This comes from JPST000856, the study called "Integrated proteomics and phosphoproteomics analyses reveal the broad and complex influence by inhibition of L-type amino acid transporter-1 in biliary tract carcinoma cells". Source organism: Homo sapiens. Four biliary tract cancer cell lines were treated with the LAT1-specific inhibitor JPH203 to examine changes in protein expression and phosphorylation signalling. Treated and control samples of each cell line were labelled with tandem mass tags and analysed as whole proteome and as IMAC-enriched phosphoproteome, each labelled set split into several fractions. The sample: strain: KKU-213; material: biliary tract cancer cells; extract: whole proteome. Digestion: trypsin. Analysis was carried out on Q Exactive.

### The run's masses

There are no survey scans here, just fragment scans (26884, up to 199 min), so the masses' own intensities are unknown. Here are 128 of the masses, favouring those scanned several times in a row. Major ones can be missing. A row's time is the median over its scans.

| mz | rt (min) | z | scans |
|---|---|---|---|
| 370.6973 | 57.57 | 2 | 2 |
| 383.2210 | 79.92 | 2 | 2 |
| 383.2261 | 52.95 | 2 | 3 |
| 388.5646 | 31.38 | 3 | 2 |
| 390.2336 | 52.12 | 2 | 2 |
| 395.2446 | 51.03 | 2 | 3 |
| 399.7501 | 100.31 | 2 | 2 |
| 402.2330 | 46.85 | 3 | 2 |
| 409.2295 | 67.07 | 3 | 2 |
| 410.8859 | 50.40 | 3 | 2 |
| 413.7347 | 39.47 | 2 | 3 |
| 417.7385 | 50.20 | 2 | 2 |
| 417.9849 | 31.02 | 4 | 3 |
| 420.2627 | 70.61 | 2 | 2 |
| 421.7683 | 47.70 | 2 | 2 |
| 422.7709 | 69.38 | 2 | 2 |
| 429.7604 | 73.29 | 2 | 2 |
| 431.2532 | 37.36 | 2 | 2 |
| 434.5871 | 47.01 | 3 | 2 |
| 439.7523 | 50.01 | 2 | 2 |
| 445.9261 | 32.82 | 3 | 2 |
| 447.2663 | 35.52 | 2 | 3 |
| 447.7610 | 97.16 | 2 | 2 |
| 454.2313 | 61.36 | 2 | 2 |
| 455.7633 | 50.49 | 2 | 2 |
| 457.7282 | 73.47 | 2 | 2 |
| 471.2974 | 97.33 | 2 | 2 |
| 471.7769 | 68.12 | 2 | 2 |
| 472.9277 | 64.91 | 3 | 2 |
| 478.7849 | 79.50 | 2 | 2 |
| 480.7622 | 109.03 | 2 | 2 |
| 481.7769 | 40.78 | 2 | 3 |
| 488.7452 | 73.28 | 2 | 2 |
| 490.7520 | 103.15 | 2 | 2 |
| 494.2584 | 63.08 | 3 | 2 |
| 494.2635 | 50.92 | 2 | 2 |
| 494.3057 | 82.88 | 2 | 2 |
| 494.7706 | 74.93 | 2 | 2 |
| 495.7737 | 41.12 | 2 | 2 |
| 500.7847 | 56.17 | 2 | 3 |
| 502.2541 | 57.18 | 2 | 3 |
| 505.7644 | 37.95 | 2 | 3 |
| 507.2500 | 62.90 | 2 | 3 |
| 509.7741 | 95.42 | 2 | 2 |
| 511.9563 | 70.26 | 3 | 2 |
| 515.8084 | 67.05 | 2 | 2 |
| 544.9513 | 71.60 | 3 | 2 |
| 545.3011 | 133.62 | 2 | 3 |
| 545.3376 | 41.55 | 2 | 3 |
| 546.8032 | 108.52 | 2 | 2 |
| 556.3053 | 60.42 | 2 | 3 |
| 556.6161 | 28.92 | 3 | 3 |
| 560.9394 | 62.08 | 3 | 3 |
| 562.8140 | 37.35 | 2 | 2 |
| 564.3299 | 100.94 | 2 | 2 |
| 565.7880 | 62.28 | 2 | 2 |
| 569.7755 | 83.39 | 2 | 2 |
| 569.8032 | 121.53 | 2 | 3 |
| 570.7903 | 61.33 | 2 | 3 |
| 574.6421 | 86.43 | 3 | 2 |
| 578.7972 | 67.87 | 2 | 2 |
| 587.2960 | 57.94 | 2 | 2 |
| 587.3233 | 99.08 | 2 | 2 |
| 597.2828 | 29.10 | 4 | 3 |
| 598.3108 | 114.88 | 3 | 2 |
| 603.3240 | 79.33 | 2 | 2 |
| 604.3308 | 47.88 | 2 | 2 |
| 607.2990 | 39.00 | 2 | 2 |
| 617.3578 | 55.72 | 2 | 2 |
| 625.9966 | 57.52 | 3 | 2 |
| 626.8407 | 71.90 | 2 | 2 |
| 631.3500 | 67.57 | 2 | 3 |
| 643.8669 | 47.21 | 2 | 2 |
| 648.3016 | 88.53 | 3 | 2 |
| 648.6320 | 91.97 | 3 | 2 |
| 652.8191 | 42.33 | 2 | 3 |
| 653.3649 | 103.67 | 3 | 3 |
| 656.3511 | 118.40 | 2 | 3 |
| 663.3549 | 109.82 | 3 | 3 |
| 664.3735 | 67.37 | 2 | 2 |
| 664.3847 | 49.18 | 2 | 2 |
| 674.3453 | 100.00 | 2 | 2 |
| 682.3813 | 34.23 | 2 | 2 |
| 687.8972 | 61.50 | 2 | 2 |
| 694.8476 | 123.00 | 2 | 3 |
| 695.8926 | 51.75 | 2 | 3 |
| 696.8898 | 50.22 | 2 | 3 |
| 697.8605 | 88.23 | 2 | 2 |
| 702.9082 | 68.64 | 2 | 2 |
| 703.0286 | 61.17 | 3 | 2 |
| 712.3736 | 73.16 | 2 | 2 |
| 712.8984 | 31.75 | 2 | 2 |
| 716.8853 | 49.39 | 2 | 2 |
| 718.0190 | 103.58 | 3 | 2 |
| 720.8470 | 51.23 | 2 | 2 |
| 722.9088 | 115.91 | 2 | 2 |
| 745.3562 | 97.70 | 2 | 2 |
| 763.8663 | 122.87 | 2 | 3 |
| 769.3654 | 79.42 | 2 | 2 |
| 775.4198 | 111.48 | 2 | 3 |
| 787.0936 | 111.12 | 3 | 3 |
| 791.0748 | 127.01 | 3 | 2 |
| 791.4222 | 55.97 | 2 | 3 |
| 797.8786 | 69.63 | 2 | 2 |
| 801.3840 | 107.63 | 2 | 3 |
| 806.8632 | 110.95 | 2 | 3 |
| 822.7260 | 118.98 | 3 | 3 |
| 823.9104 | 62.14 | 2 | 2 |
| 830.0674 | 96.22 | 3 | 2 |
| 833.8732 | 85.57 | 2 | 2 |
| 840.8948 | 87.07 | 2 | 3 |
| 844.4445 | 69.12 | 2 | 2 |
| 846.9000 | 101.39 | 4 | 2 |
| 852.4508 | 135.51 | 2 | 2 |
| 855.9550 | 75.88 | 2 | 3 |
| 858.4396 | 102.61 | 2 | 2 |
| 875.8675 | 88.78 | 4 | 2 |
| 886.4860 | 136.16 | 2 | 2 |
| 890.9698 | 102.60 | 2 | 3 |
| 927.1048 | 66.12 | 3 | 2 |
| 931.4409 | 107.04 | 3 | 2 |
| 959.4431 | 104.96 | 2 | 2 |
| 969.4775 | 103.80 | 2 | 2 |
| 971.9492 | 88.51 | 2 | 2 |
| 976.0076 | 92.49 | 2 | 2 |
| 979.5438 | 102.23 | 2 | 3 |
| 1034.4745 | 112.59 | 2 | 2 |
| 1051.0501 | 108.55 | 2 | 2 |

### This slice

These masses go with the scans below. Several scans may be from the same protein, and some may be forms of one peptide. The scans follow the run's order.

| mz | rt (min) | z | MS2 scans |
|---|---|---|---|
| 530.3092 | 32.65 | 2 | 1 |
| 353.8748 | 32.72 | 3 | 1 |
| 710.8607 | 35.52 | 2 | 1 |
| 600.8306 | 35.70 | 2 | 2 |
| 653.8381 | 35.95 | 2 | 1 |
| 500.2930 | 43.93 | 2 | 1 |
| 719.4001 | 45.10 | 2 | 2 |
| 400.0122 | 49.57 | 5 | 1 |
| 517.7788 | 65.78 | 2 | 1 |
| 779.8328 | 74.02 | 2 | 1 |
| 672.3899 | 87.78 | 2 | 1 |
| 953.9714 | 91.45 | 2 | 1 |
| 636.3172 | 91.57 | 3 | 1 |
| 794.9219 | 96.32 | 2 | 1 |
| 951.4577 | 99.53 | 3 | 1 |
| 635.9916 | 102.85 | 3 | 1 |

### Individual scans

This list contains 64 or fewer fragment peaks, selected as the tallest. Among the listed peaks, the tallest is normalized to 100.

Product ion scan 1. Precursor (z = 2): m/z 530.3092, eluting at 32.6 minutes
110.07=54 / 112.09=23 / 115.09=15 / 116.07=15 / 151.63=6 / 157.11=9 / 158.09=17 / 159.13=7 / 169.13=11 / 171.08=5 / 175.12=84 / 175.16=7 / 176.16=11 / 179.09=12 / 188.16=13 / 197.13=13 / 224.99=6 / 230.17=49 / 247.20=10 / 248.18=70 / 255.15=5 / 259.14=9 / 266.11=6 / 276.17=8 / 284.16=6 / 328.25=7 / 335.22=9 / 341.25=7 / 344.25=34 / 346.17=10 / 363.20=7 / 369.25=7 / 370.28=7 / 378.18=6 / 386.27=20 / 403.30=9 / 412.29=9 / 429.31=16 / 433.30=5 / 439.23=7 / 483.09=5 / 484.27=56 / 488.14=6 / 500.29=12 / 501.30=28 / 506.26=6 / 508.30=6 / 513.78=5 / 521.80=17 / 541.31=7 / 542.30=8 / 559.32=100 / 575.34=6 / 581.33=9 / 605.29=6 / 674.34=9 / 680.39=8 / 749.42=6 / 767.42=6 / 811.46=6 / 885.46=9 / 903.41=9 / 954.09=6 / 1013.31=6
Peaks accounted for:
175.12 → y1 +R
276.17 → y2 +T
363.20 → y3 +S
559.32 → y5 +PV
674.34 → y6 +D
386.27 → b1 +[TMT6plex]-R
501.30 → b2 +D
157.11 → y1-H2O
158.09 → y1-NH3
259.14 → y2-NH3
346.17 → y3-NH3
541.31 → y5-H2O
542.30 → y5-NH3
484.27 → b2-NH3
581.33 → b3-NH3
680.39 → b4-NH3
767.42 → b5-NH3
521.80 → parent-NH3²⁺
169.13 → PV-CO internal
197.13 → PV internal
284.16 → PVS internal
112.09 → imm. R-NH3
230.17 → intact tag
First choice: [TMT6plex]-RDPVSTR
How sure: 0.95
Source protein: Proteasome adapter and scaffold protein ECM29 (ECPAS, Q5VYK3)

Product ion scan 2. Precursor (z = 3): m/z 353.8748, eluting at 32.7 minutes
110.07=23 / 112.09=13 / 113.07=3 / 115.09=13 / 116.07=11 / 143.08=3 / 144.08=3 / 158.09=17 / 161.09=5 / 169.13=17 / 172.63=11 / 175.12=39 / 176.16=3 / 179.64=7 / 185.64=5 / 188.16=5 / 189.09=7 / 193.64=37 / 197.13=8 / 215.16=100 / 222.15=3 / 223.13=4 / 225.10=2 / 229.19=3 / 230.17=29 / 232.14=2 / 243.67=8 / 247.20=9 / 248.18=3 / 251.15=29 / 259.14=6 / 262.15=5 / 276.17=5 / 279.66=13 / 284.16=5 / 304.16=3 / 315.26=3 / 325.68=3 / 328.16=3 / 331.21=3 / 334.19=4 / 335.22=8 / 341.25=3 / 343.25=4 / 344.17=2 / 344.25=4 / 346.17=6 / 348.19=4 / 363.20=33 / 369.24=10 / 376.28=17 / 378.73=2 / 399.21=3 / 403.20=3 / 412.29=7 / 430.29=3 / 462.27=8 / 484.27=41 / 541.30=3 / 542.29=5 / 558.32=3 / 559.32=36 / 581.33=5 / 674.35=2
The same neutral mass as scan 1, in a different charge state and at about the same time. Shared peaks include scan 1's y1, y2, y3, y5 and y6.
Peaks accounted for:
175.12 → y1 +R
276.17 → y2 +T
363.20 → y3 +S
462.27 → y4 +V
559.32 → y5 +P
674.35 → y6 +D
193.64 → b1²⁺ +[TMT6plex]-R
251.15 → b2²⁺ +D
158.09 → y1-NH3
259.14 → y2-NH3
346.17 → y3-NH3
542.29 → y5-NH3
484.27 → b2-NH3
581.33 → b3-NH3
284.16 → PVS internal
112.09 → imm. R-NH3
230.17 → intact tag
First choice: [TMT6plex]-RDPVSTR
How sure: 0.99
Source protein: Proteasome adapter and scaffold protein ECM29 (ECPAS, Q5VYK3)

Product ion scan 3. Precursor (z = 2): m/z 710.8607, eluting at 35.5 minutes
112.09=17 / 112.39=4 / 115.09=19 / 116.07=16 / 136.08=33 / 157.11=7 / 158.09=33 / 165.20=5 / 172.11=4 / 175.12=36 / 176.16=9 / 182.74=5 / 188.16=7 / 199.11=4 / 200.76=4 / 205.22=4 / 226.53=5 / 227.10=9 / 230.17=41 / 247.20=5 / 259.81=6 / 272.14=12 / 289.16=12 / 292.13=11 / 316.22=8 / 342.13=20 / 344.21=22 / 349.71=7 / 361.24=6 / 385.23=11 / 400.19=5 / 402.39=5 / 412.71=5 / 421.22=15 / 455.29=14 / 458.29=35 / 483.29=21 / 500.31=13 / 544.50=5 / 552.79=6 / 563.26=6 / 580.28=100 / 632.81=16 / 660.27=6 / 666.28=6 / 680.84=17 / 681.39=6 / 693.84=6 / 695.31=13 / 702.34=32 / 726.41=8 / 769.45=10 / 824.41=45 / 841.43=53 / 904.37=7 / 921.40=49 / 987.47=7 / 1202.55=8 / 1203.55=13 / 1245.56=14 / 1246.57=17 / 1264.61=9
Peaks accounted for:
175.12 → y1 +R
289.16 → y3 +GG
580.28 → y5 +YQ
695.31 → y6 +D
921.40 → y8 +PE
344.21 → b1 +[TMT6plex]-N
500.31 → b2 +R
726.41 → b4 +PE
841.43 → b5 +D
421.22 → b5²⁺
157.11 → y1-H2O
158.09 → y1-NH3
272.14 → y3-NH3
400.19 → y4-NH3
563.26 → y5-NH3
904.37 → y8-NH3
483.29 → b2-NH3
824.41 → b5-NH3
412.71 → b5-NH3²⁺
987.47 → b6-NH3
316.22 → a1
702.34 → parent-NH3²⁺
199.11 → PE-CO internal
227.10 → PE internal
292.13 → YQ internal
342.13 → PED internal
112.09 → imm. R-NH3
136.08 → imm. Y
230.17 → intact tag
First choice: [TMT6plex]-NRPEDYQGGR
How sure: 0.99
Source protein: Protein disulfide-isomerase A6 (PDIA6, Q15084)

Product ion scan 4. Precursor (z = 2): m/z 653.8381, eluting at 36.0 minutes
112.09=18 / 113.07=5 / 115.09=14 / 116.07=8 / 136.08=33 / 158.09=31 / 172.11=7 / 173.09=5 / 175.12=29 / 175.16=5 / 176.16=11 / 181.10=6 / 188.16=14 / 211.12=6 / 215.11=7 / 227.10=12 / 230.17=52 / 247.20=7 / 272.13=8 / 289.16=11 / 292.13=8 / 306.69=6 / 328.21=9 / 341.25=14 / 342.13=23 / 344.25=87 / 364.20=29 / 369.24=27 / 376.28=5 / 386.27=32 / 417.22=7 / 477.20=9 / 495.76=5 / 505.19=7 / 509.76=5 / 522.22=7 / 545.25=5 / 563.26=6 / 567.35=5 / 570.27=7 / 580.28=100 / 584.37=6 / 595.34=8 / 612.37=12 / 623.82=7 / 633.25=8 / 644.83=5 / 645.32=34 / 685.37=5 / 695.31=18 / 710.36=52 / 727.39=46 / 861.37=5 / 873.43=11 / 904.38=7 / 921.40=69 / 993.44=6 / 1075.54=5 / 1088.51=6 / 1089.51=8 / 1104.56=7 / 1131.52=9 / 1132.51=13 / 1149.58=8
Against scan 3, the neutral mass is about 114.05 Da lighter. Recurring here: that scan's y1, y3, y5, y6 and y8. Moved by the same mass, divided by the ion's charge: scan 3's b2 to 386.27 (b1 here), b4 to 612.37 (b3 here), b5 to 727.39 (b4 here), b5²⁺ to 364.20 (b4²⁺ here).
Peaks accounted for:
175.12 → y1 +R
289.16 → y3 +GG
417.22 → y4 +Q
580.28 → y5 +Y
695.31 → y6 +D
921.40 → y8 +PE
386.27 → b1 +[TMT6plex]-R
612.37 → b3 +PE
727.39 → b4 +D
364.20 → b4²⁺
509.76 → b6²⁺ +YQ
1075.54 → b7 +G
158.09 → y1-NH3
215.11 → y2-NH3
272.13 → y3-NH3
563.26 → y5-NH3
904.38 → y8-NH3
595.34 → b3-NH3
710.36 → b4-NH3
873.43 → b5-NH3
584.37 → a3
644.83 → parent-H2O²⁺
645.32 → parent-NH3²⁺
227.10 → PE internal
292.13 → YQ internal
342.13 → PED internal
505.19 → PEDY internal
633.25 → PEDYQ internal
112.09 → imm. R-NH3
136.08 → imm. Y
230.17 → intact tag
First choice: [TMT6plex]-RPEDYQGGR
How sure: 0.99
Source protein: Protein disulfide-isomerase A6 (PDIA6, Q15084)

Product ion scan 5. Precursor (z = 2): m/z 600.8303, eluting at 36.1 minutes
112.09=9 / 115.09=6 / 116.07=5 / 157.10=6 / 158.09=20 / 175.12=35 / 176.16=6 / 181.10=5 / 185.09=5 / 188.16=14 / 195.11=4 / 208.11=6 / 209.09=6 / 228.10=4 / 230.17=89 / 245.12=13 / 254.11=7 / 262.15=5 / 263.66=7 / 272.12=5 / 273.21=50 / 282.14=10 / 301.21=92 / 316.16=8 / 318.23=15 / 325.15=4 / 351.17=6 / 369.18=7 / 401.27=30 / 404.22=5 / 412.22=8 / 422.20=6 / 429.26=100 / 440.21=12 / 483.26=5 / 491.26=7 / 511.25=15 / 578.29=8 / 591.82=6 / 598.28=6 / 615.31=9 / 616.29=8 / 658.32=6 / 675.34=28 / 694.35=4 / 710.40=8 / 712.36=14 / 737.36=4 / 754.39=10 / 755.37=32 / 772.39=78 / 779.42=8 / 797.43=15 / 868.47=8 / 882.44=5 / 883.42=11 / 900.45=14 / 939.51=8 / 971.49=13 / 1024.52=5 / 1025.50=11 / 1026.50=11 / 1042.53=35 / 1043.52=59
Peaks accounted for:
175.12 → y1 +R
262.15 → y2 +S
404.22 → y4 +AA
491.26 → y5 +S
578.29 → y6 +S
675.34 → y7 +P
772.39 → y8 +P
900.45 → y9 +Q
301.21 → b1 +[TMT6plex]-A
429.26 → b2 +Q
710.40 → b5 +PPS
797.43 → b6 +S
868.47 → b7 +A
939.51 → b8 +A
158.09 → y1-NH3
245.12 → y2-NH3
316.16 → y3-NH3
658.32 → y7-NH3
754.39 → y8-H2O
755.37 → y8-NH3
882.44 → y9-H2O
883.42 → y9-NH3
779.42 → b6-H2O
273.21 → a1
401.27 → a2
591.82 → parent-H2O²⁺
157.10 → PS-CO internal
185.09 → PS internal
195.11 → PP internal
254.11 → PSS-H2O internal
272.12 → PSS internal
282.14 → PPS internal
369.18 → PPSS internal
440.21 → PPSSA internal
511.25 → PPSSAA internal
112.09 → imm. R-NH3
230.17 → intact tag
First choice: [TMT6plex]-AQPPSSAASR
How sure: 0.99
Source protein: Eukaryotic translation initiation factor 4 gamma 1 (EIF4G1, Q04637)

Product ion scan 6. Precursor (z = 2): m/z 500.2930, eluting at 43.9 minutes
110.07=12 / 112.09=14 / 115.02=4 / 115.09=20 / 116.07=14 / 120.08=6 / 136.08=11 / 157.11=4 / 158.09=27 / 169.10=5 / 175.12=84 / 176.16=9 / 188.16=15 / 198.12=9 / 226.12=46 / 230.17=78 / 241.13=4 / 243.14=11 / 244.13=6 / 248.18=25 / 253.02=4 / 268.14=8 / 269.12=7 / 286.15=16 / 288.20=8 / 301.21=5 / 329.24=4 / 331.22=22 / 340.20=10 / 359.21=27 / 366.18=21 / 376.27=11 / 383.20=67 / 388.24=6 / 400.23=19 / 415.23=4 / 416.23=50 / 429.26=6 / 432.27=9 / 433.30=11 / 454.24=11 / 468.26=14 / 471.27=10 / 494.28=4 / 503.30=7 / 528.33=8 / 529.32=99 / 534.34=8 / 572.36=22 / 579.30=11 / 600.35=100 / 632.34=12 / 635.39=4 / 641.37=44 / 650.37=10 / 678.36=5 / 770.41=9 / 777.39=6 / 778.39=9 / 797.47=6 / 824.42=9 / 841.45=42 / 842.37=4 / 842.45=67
Peaks accounted for:
175.12 → y1 +R
400.23 → y3 +PQ
471.27 → y4 +A
641.37 → y6 +GL
359.21 → b1 +[TMT6plex]-E
416.23 → b2 +G
529.32 → b3 +L
600.35 → b4 +A
157.11 → y1-H2O
158.09 → y1-NH3
286.15 → y2-NH3
383.20 → y3-NH3
454.24 → y4-NH3
331.22 → a1
388.24 → a2
572.36 → a4
169.10 → AP internal
198.12 → PQ-CO internal
226.12 → PQ internal
112.09 → imm. R-NH3
230.17 → intact tag
First choice: [TMT6plex]-EGLAPQR
How sure: 0.95
Source protein: Bromodomain adjacent to zinc finger domain protein 2A (BAZ2A, Q9UIF9)

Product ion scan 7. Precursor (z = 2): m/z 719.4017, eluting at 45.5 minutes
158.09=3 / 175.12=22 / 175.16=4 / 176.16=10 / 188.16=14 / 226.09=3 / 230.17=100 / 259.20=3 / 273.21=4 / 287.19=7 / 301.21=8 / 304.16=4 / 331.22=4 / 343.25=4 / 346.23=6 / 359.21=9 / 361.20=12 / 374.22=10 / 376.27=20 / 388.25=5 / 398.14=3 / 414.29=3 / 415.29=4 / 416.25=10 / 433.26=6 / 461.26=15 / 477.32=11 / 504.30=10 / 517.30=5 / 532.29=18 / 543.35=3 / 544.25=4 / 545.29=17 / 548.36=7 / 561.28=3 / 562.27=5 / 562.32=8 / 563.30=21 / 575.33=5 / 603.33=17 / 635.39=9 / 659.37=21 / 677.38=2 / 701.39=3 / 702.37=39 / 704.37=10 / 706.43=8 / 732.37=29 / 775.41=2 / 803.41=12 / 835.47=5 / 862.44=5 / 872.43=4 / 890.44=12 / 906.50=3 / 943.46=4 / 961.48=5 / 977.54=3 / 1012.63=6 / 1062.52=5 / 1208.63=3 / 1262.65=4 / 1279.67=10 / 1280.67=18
Peaks accounted for:
376.27 → y1 +K[TMT6plex]
477.32 → y2 +T
548.36 → y3 +A
635.39 → y4 +S
706.43 → y5 +A
835.47 → y6 +E
906.50 → y7 +A
977.54 → y8 +A
287.19 → b1 +[TMT6plex]-G
374.22 → b2 +S
461.26 → b3 +S
532.29 → b4 +A
603.33 → b5 +A
732.37 → b6 +E
803.41 → b7 +A
890.44 → b8 +S
961.48 → b9 +A
1062.52 → b10 +T
872.43 → b8-H2O
943.46 → b9-H2O
259.20 → a1
346.23 → a2
433.26 → a3
504.30 → a4
575.33 → a5
704.37 → a6
775.41 → a7
862.44 → a8
230.17 → intact tag
First choice: [TMT6plex]-GSSAAEASATK[TMT6plex]
How sure: 0.99
Source protein: Surfeit locus protein 1 (SURF1, Q15526)

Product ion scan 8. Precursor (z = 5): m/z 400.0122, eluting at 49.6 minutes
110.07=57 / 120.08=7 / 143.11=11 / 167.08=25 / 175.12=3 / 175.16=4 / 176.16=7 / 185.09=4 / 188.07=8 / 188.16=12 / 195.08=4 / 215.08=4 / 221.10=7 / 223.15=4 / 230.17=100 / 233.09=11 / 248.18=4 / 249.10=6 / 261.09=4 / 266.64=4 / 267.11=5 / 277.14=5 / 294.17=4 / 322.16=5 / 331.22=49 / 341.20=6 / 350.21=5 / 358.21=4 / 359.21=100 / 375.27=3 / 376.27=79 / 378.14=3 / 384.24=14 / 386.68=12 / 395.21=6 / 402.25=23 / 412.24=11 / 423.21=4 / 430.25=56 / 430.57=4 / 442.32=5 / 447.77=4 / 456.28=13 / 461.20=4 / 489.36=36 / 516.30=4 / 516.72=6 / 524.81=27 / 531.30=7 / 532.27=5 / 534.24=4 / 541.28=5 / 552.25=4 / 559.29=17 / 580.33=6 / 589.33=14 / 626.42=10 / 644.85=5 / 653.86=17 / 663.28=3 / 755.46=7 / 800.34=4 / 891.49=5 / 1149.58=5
Peaks accounted for:
376.27 → y1 +K[TMT6plex]
489.36 → y2 +I
626.42 → y3 +H
755.46 → y4 +E
456.28 → y5²⁺ +R
524.81 → y6²⁺ +H
350.21 → y6³⁺
589.33 → y7²⁺ +E
653.86 → y8²⁺ +E
359.21 → b1 +[TMT6plex]-E
430.25 → b2 +A
559.29 → b3 +E
447.77 → y5-NH3²⁺
516.30 → y6-NH3²⁺
580.33 → y7-H2O²⁺
644.85 → y8-H2O²⁺
412.24 → b2-H2O
541.28 → b3-H2O
534.24 → b7-H2O²⁺
331.22 → a1
402.25 → a2
531.30 → a3
233.09 → EM-CO internal
249.10 → EH-H2O internal
261.09 → EM internal
267.11 → EH internal
294.17 → HR internal
423.21 → EHR internal
552.25 → EEHR internal
110.07 → imm. H
230.17 → intact tag
First choice: [TMT6plex]-EAEMEEHREHIK[TMT6plex]
How sure: 0.99
Source protein: Eukaryotic translation initiation factor 4 gamma 1 (EIF4G1, Q04637)

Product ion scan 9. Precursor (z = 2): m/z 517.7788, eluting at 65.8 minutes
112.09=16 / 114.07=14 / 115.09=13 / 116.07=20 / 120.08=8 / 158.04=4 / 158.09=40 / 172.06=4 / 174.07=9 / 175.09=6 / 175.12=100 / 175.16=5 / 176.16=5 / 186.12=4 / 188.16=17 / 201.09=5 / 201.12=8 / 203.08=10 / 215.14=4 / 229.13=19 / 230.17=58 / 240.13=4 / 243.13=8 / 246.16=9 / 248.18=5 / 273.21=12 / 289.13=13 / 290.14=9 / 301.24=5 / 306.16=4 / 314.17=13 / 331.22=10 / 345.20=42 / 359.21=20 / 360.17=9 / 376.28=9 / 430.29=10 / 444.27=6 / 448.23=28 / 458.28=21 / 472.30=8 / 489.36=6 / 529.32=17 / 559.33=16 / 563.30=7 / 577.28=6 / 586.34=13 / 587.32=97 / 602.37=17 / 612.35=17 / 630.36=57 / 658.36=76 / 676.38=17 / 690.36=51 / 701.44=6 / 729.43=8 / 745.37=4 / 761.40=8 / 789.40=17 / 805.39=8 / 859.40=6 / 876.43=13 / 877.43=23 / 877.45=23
Peaks accounted for:
175.12 → y1 +R
246.16 → y2 +A
448.23 → y4 +AM
577.28 → y5 +E
690.36 → y6 +L
345.20 → b1 +[TMT6plex]-D
458.28 → b2 +L
587.32 → b3 +E
658.36 → b4 +A
789.40 → b5 +M
158.09 → y1-NH3
229.13 → y2-NH3
360.17 → y3-NH3
430.29 → a2
559.33 → a3
630.36 → a4
761.40 → a5
175.09 → AM-CO internal
201.09 → EA internal
203.08 → AM internal
215.14 → LE-CO internal
243.13 → LE internal
314.17 → LEA internal
112.09 → imm. R-NH3
230.17 → intact tag
First choice: [TMT6plex]-DLEAMAR
How sure: 0.99
Source protein: Surfeit locus protein 1 (SURF1, Q15526)

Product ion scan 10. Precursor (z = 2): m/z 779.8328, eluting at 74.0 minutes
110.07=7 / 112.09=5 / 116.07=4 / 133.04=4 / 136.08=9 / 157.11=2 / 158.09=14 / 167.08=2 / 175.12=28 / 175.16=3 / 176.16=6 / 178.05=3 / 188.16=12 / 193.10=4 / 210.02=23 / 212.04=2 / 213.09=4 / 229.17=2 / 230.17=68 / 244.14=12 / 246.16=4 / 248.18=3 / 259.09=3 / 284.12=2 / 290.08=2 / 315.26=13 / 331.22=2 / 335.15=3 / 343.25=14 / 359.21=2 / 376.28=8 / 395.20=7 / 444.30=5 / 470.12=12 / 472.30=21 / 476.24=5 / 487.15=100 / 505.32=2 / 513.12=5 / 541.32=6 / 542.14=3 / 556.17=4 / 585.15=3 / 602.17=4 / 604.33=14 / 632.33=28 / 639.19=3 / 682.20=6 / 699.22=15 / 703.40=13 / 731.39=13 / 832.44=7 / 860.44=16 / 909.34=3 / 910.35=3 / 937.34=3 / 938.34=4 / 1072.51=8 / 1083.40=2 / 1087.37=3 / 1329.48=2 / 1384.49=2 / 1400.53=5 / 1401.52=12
Peaks accounted for: none
First choice: unknown

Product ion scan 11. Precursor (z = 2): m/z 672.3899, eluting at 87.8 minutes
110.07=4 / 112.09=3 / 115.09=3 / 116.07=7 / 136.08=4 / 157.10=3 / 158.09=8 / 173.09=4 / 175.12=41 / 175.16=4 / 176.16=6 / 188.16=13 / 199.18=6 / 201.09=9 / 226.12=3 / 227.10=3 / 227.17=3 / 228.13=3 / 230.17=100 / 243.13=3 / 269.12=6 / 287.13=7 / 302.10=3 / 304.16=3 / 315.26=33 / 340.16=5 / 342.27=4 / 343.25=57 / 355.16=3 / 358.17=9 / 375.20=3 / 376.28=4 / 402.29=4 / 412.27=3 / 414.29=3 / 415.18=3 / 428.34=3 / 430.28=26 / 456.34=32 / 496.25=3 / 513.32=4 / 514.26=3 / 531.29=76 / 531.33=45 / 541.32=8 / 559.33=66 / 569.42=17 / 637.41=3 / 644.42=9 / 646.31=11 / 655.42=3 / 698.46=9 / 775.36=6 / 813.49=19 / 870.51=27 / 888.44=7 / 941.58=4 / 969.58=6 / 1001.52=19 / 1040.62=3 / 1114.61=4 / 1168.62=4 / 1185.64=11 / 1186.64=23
Peaks accounted for:
175.12 → y1 +R
304.16 → y2 +E
375.20 → y3 +A
531.29 → y5 +GV
646.31 → y6 +N[Deamidated]
775.36 → y7 +E
888.44 → y8 +I
1001.52 → y9 +L
343.25 → b1 +[TMT6plex]-I
456.34 → b2 +L
569.42 → b3 +I
698.46 → b4 +E
813.49 → b5 +N[Deamidated]
870.51 → b6 +G
969.58 → b7 +V
1040.62 → b8 +A
158.09 → y1-NH3
287.13 → y2-NH3
358.17 → y3-NH3
514.26 → y5-NH3
315.26 → a1
428.34 → a2
941.58 → a7
157.10 → GV internal
173.09 → AE-CO internal
199.18 → LI-CO internal
201.09 → AE internal
227.17 → LI internal
228.13 → GVA internal
243.13 → IE internal
302.10 → EN[Deamidated]G internal
415.18 → IEN[Deamidated]G internal
112.09 → imm. R-NH3
230.17 → intact tag
First choice: [TMT6plex]-ILIEN[Deamidated]GVAER
How sure: 0.99
Source protein: RNA cytidine acetyltransferase (NAT10, Q9H0A0)

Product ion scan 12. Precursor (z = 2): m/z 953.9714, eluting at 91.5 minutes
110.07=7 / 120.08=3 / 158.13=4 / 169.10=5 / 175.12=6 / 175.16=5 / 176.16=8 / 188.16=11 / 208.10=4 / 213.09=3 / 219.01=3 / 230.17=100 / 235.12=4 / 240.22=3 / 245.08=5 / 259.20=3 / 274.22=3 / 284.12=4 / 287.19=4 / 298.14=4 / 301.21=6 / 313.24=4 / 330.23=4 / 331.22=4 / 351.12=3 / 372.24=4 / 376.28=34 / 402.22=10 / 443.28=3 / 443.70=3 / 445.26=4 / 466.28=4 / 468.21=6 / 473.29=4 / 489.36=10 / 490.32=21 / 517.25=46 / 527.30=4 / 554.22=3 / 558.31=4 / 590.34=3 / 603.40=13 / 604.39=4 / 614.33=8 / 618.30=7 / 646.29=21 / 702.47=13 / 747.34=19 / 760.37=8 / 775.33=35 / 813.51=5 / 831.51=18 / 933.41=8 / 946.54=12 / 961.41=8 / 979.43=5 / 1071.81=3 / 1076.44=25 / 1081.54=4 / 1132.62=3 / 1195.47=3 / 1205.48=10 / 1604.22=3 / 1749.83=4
Peaks accounted for:
376.28 → y1 +K[TMT6plex]
490.32 → y2 +N
603.40 → y3 +L
702.47 → y4 +V
831.51 → y5 +E
946.54 → y6 +N[Deamidated]
1132.62 → y7 +W
287.19 → b1 +[TMT6plex]-G
402.22 → b2 +D
517.25 → b3 +D
646.29 → b4 +E
775.33 → b5 +E
961.41 → b6 +W
1076.44 → b7 +N[Deamidated]
1205.48 → b8 +E
473.29 → y2-NH3
813.51 → y5-H2O
259.20 → a1
618.30 → a4
747.34 → a5
933.41 → a6
245.08 → DE internal
230.17 → intact tag
First choice: [TMT6plex]-GDDEEWN[Deamidated]EVLNK[TMT6plex]
How sure: 0.99
Source protein: RNA cytidine acetyltransferase (NAT10, Q9H0A0)

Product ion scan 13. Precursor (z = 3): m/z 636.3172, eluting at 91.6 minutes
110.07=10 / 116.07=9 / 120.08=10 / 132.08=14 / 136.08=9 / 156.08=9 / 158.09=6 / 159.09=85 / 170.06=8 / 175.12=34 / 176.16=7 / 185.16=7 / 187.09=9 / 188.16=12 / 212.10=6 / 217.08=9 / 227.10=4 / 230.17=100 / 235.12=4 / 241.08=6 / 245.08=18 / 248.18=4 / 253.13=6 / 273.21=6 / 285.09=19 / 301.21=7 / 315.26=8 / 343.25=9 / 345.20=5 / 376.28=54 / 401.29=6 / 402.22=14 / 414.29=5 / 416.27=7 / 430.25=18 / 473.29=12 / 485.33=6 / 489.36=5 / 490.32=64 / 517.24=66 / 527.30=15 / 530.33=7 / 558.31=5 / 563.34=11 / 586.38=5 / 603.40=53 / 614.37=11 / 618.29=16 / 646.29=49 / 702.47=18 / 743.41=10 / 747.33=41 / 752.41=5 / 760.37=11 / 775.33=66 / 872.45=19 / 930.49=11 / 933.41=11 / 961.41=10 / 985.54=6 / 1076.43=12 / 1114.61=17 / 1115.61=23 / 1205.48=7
Same neutral mass as scan 12, at another charge and at about the same time. Recurring here: that scan's b5, b6, b7, b8, y1, y2, y3 and y4.
Peaks accounted for:
376.28 → y1 +K[TMT6plex]
490.32 → y2 +N
603.40 → y3 +L
702.47 → y4 +V
402.22 → b2 +[TMT6plex]-GD
517.24 → b3 +D
646.29 → b4 +E
775.33 → b5 +E
961.41 → b6 +W
1076.43 → b7 +N[Deamidated]
1205.48 → b8 +E
473.29 → y2-NH3
586.38 → y3-NH3
1114.61 → y7-H2O
618.29 → a4
747.33 → a5
933.41 → a6
217.08 → DE-CO internal
245.08 → DE internal
159.09 → imm. W
230.17 → intact tag
1115.61 → y7-H2O M+1
First choice: [TMT6plex]-GDDEEWN[Deamidated]EVLNK[TMT6plex]
How sure: 0.99
Source protein: RNA cytidine acetyltransferase (NAT10, Q9H0A0)

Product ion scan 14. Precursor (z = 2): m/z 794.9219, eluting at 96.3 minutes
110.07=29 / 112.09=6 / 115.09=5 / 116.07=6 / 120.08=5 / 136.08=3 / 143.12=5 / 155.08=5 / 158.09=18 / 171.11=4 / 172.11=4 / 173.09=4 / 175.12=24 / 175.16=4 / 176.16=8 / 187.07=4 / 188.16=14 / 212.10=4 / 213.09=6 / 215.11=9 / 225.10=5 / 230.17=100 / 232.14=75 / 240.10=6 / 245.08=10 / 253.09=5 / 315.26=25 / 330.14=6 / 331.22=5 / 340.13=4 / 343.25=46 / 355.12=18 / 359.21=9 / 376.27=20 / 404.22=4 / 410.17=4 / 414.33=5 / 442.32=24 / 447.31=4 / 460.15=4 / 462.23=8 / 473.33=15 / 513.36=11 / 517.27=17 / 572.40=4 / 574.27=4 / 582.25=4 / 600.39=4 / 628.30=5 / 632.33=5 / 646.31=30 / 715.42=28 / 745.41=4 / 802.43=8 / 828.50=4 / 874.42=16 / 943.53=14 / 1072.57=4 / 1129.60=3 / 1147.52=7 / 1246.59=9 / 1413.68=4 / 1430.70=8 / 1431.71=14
Peaks accounted for:
175.12 → y1 +R
232.14 → y2 +G
517.27 → y5 +GLN[Deamidated]
646.31 → y6 +E
874.42 → y8 +LD
1147.52 → y11 +ASD
574.27 → y11²⁺
1246.59 → y12 +V
343.25 → b1 +[TMT6plex]-L
442.32 → b2 +V
513.36 → b3 +A
600.39 → b4 +S
715.42 → b5 +D
828.50 → b6 +L
943.53 → b7 +D
1072.57 → b8 +E
1129.60 → b9 +G
158.09 → y1-NH3
215.11 → y2-NH3
330.14 → y3-NH3
628.30 → y6-H2O
315.26 → a1
414.33 → a2
572.40 → a4
143.12 → VA-CO internal
171.11 → VA internal
187.07 → EG internal
245.08 → DE internal
112.09 → imm. R-NH3
230.17 → intact tag
First choice: [TMT6plex]-LVASDLDEGLN[Deamidated]GR
How sure: 0.99
Source protein: Protocadherin Fat 2 (FAT2, Q9NYQ8)

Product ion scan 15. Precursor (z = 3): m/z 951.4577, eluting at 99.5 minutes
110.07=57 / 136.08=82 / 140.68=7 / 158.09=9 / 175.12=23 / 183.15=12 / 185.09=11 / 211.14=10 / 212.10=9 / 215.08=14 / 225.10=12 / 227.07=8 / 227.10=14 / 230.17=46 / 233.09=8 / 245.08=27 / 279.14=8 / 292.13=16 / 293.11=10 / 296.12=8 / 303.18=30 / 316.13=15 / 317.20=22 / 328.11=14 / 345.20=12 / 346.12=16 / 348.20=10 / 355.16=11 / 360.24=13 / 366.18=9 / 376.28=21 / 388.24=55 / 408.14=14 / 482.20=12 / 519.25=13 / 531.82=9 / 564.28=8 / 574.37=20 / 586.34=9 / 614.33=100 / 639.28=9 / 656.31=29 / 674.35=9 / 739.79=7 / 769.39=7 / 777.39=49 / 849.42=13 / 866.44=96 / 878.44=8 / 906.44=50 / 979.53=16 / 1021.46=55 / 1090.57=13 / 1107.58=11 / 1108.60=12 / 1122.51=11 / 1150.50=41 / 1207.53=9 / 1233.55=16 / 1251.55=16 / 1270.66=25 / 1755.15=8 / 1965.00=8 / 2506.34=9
Peaks accounted for:
175.12 → y1 +R
303.18 → y2 +Q
519.25 → y4 +SE
656.31 → y5 +H
769.39 → y6 +I
866.44 → y7 +P
979.53 → y8 +I
1107.58 → y9 +Q
1270.66 → y10 +Y
317.20 → b1 +[TMT6plex]-S
388.24 → b2 +A
614.33 → b4 +PE
777.39 → b5 +Y
906.44 → b6 +E
1021.46 → b7 +D
1150.50 → b8 +E
1251.55 → b9 +T
158.09 → y1-NH3
639.28 → y5-NH3
849.42 → y7-NH3
1090.57 → y9-NH3
1233.55 → b9-H2O
360.24 → a2
586.34 → a4
878.44 → a6
1122.51 → a8
183.15 → IP-CO internal
211.14 → IP internal
215.08 → TM-H2O internal
225.10 → HS internal
227.07 → ED-H2O internal
227.10 → PE internal
233.09 → TM internal
245.08 → ED internal
292.13 → YQ internal
293.11 → EY internal
328.11 → DET-H2O internal
346.12 → DET internal
348.20 → PIH internal
408.14 → YED internal
482.20 → HSEQ internal
564.28 → PIHSE internal
110.07 → imm. H
136.08 → imm. Y
230.17 → intact tag
First choice: [TMT6plex]-SAPEYEDETMTVYQIPIHSEQR
How sure: 0.99
Source protein: Zinc phosphodiesterase ELAC protein 2 (ELAC2, Q9BQ52)

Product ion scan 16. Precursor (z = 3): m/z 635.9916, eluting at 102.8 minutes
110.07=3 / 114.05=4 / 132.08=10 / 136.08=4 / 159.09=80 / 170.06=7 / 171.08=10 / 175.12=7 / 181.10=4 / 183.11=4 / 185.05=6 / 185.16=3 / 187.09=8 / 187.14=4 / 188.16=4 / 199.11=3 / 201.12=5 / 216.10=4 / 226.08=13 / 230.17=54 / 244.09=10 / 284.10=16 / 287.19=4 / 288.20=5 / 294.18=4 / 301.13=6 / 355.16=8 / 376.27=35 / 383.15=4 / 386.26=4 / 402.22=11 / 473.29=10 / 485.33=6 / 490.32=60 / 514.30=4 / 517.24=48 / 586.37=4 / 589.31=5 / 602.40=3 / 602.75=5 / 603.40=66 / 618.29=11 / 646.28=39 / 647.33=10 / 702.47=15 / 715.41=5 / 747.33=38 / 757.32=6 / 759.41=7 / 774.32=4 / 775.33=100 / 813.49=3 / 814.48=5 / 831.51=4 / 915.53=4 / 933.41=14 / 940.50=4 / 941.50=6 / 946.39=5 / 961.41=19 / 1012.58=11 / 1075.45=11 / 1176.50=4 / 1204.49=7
Against scan 12, this peptide measures about 0.98 Da lighter. Shared peaks include that scan's b4, b5, b6, y1, y2, y3, y4 and y5. Moved by the same mass: scan 12's b7 to 1075.45, b8 to 1204.49.
Peaks accounted for:
376.27 → y1 +K[TMT6plex]
490.32 → y2 +N
603.40 → y3 +L
702.47 → y4 +V
831.51 → y5 +E
287.19 → b1 +[TMT6plex]-G
402.22 → b2 +D
517.24 → b3 +D
646.28 → b4 +E
775.33 → b5 +E
961.41 → b6 +W
1075.45 → b7 +N
1204.49 → b8 +E
586.37 → y3-NH3
814.48 → y5-NH3
757.32 → b5-H2O
618.29 → a4
747.33 → a5
933.41 → a6
1176.50 → a8
216.10 → NE-CO internal
226.08 → NE-H2O internal
244.09 → NE internal
301.13 → WN internal
159.09 → imm. W
230.17 → intact tag
First choice: [TMT6plex]-GDDEEWNEVLNK[TMT6plex]
How sure: 0.99
Source protein: RNA cytidine acetyltransferase (NAT10, Q9H0A0)

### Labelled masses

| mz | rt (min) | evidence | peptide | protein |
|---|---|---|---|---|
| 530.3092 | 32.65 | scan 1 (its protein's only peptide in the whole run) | [TMT6plex]-RDPVSTR | ECPAS (rests on one peptide) |
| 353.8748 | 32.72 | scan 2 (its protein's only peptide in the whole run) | [TMT6plex]-RDPVSTR | ECPAS (rests on one peptide) |
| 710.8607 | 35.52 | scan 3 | [TMT6plex]-NRPEDYQGGR | PDIA6 |
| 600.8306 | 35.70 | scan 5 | [TMT6plex]-AQPPSSAASR | EIF4G1 |
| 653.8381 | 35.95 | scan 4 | [TMT6plex]-RPEDYQGGR | PDIA6 |
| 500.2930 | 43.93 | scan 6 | [TMT6plex]-EGLAPQR | BAZ2A |
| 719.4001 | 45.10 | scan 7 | [TMT6plex]-GSSAAEASATK[TMT6plex] | SURF1 |
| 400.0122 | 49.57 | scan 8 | [TMT6plex]-EAEMEEHREHIK[TMT6plex] | EIF4G1 |
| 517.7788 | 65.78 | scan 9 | [TMT6plex]-DLEAMAR | SURF1 |
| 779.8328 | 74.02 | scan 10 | unlabelled | - |
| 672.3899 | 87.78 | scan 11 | [TMT6plex]-ILIEN[Deamidated]GVAER | NAT10 |
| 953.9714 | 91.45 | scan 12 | [TMT6plex]-GDDEEWN[Deamidated]EVLNK[TMT6plex] | NAT10 |
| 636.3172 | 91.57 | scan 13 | [TMT6plex]-GDDEEWN[Deamidated]EVLNK[TMT6plex] | NAT10 |
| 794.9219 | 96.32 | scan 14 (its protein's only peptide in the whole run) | [TMT6plex]-LVASDLDEGLN[Deamidated]GR | FAT2 (rests on one peptide) |
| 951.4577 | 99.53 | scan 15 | [TMT6plex]-SAPEYEDETMTVYQIPIHSEQR | ELAC2 |
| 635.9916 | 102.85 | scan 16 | [TMT6plex]-GDDEEWNEVLNK[TMT6plex] | NAT10 |

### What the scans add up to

- Scans 3 and 4: 2 peptides of Protein disulfide-isomerase A6 (PDIA6, Q15084). These scans cover residues 109-118 of its 440 residues.
- Scans 5 and 8: 2 peptides of Eukaryotic translation initiation factor 4 gamma 1 (EIF4G1, Q04637). These scans cover residues 56-65 and 1008-1019 of its 1599 residues.
- Scans 7 and 9: 2 peptides of Surfeit locus protein 1 (SURF1, Q15526). These scans cover residues 45-55 and 231-237 of its 300 residues.
- Scans 11, 12, 13 and 16: 2 peptides of RNA cytidine acetyltransferase (NAT10, Q9H0A0). These scans cover residues 12-21 and 967-978 of its 1025 residues.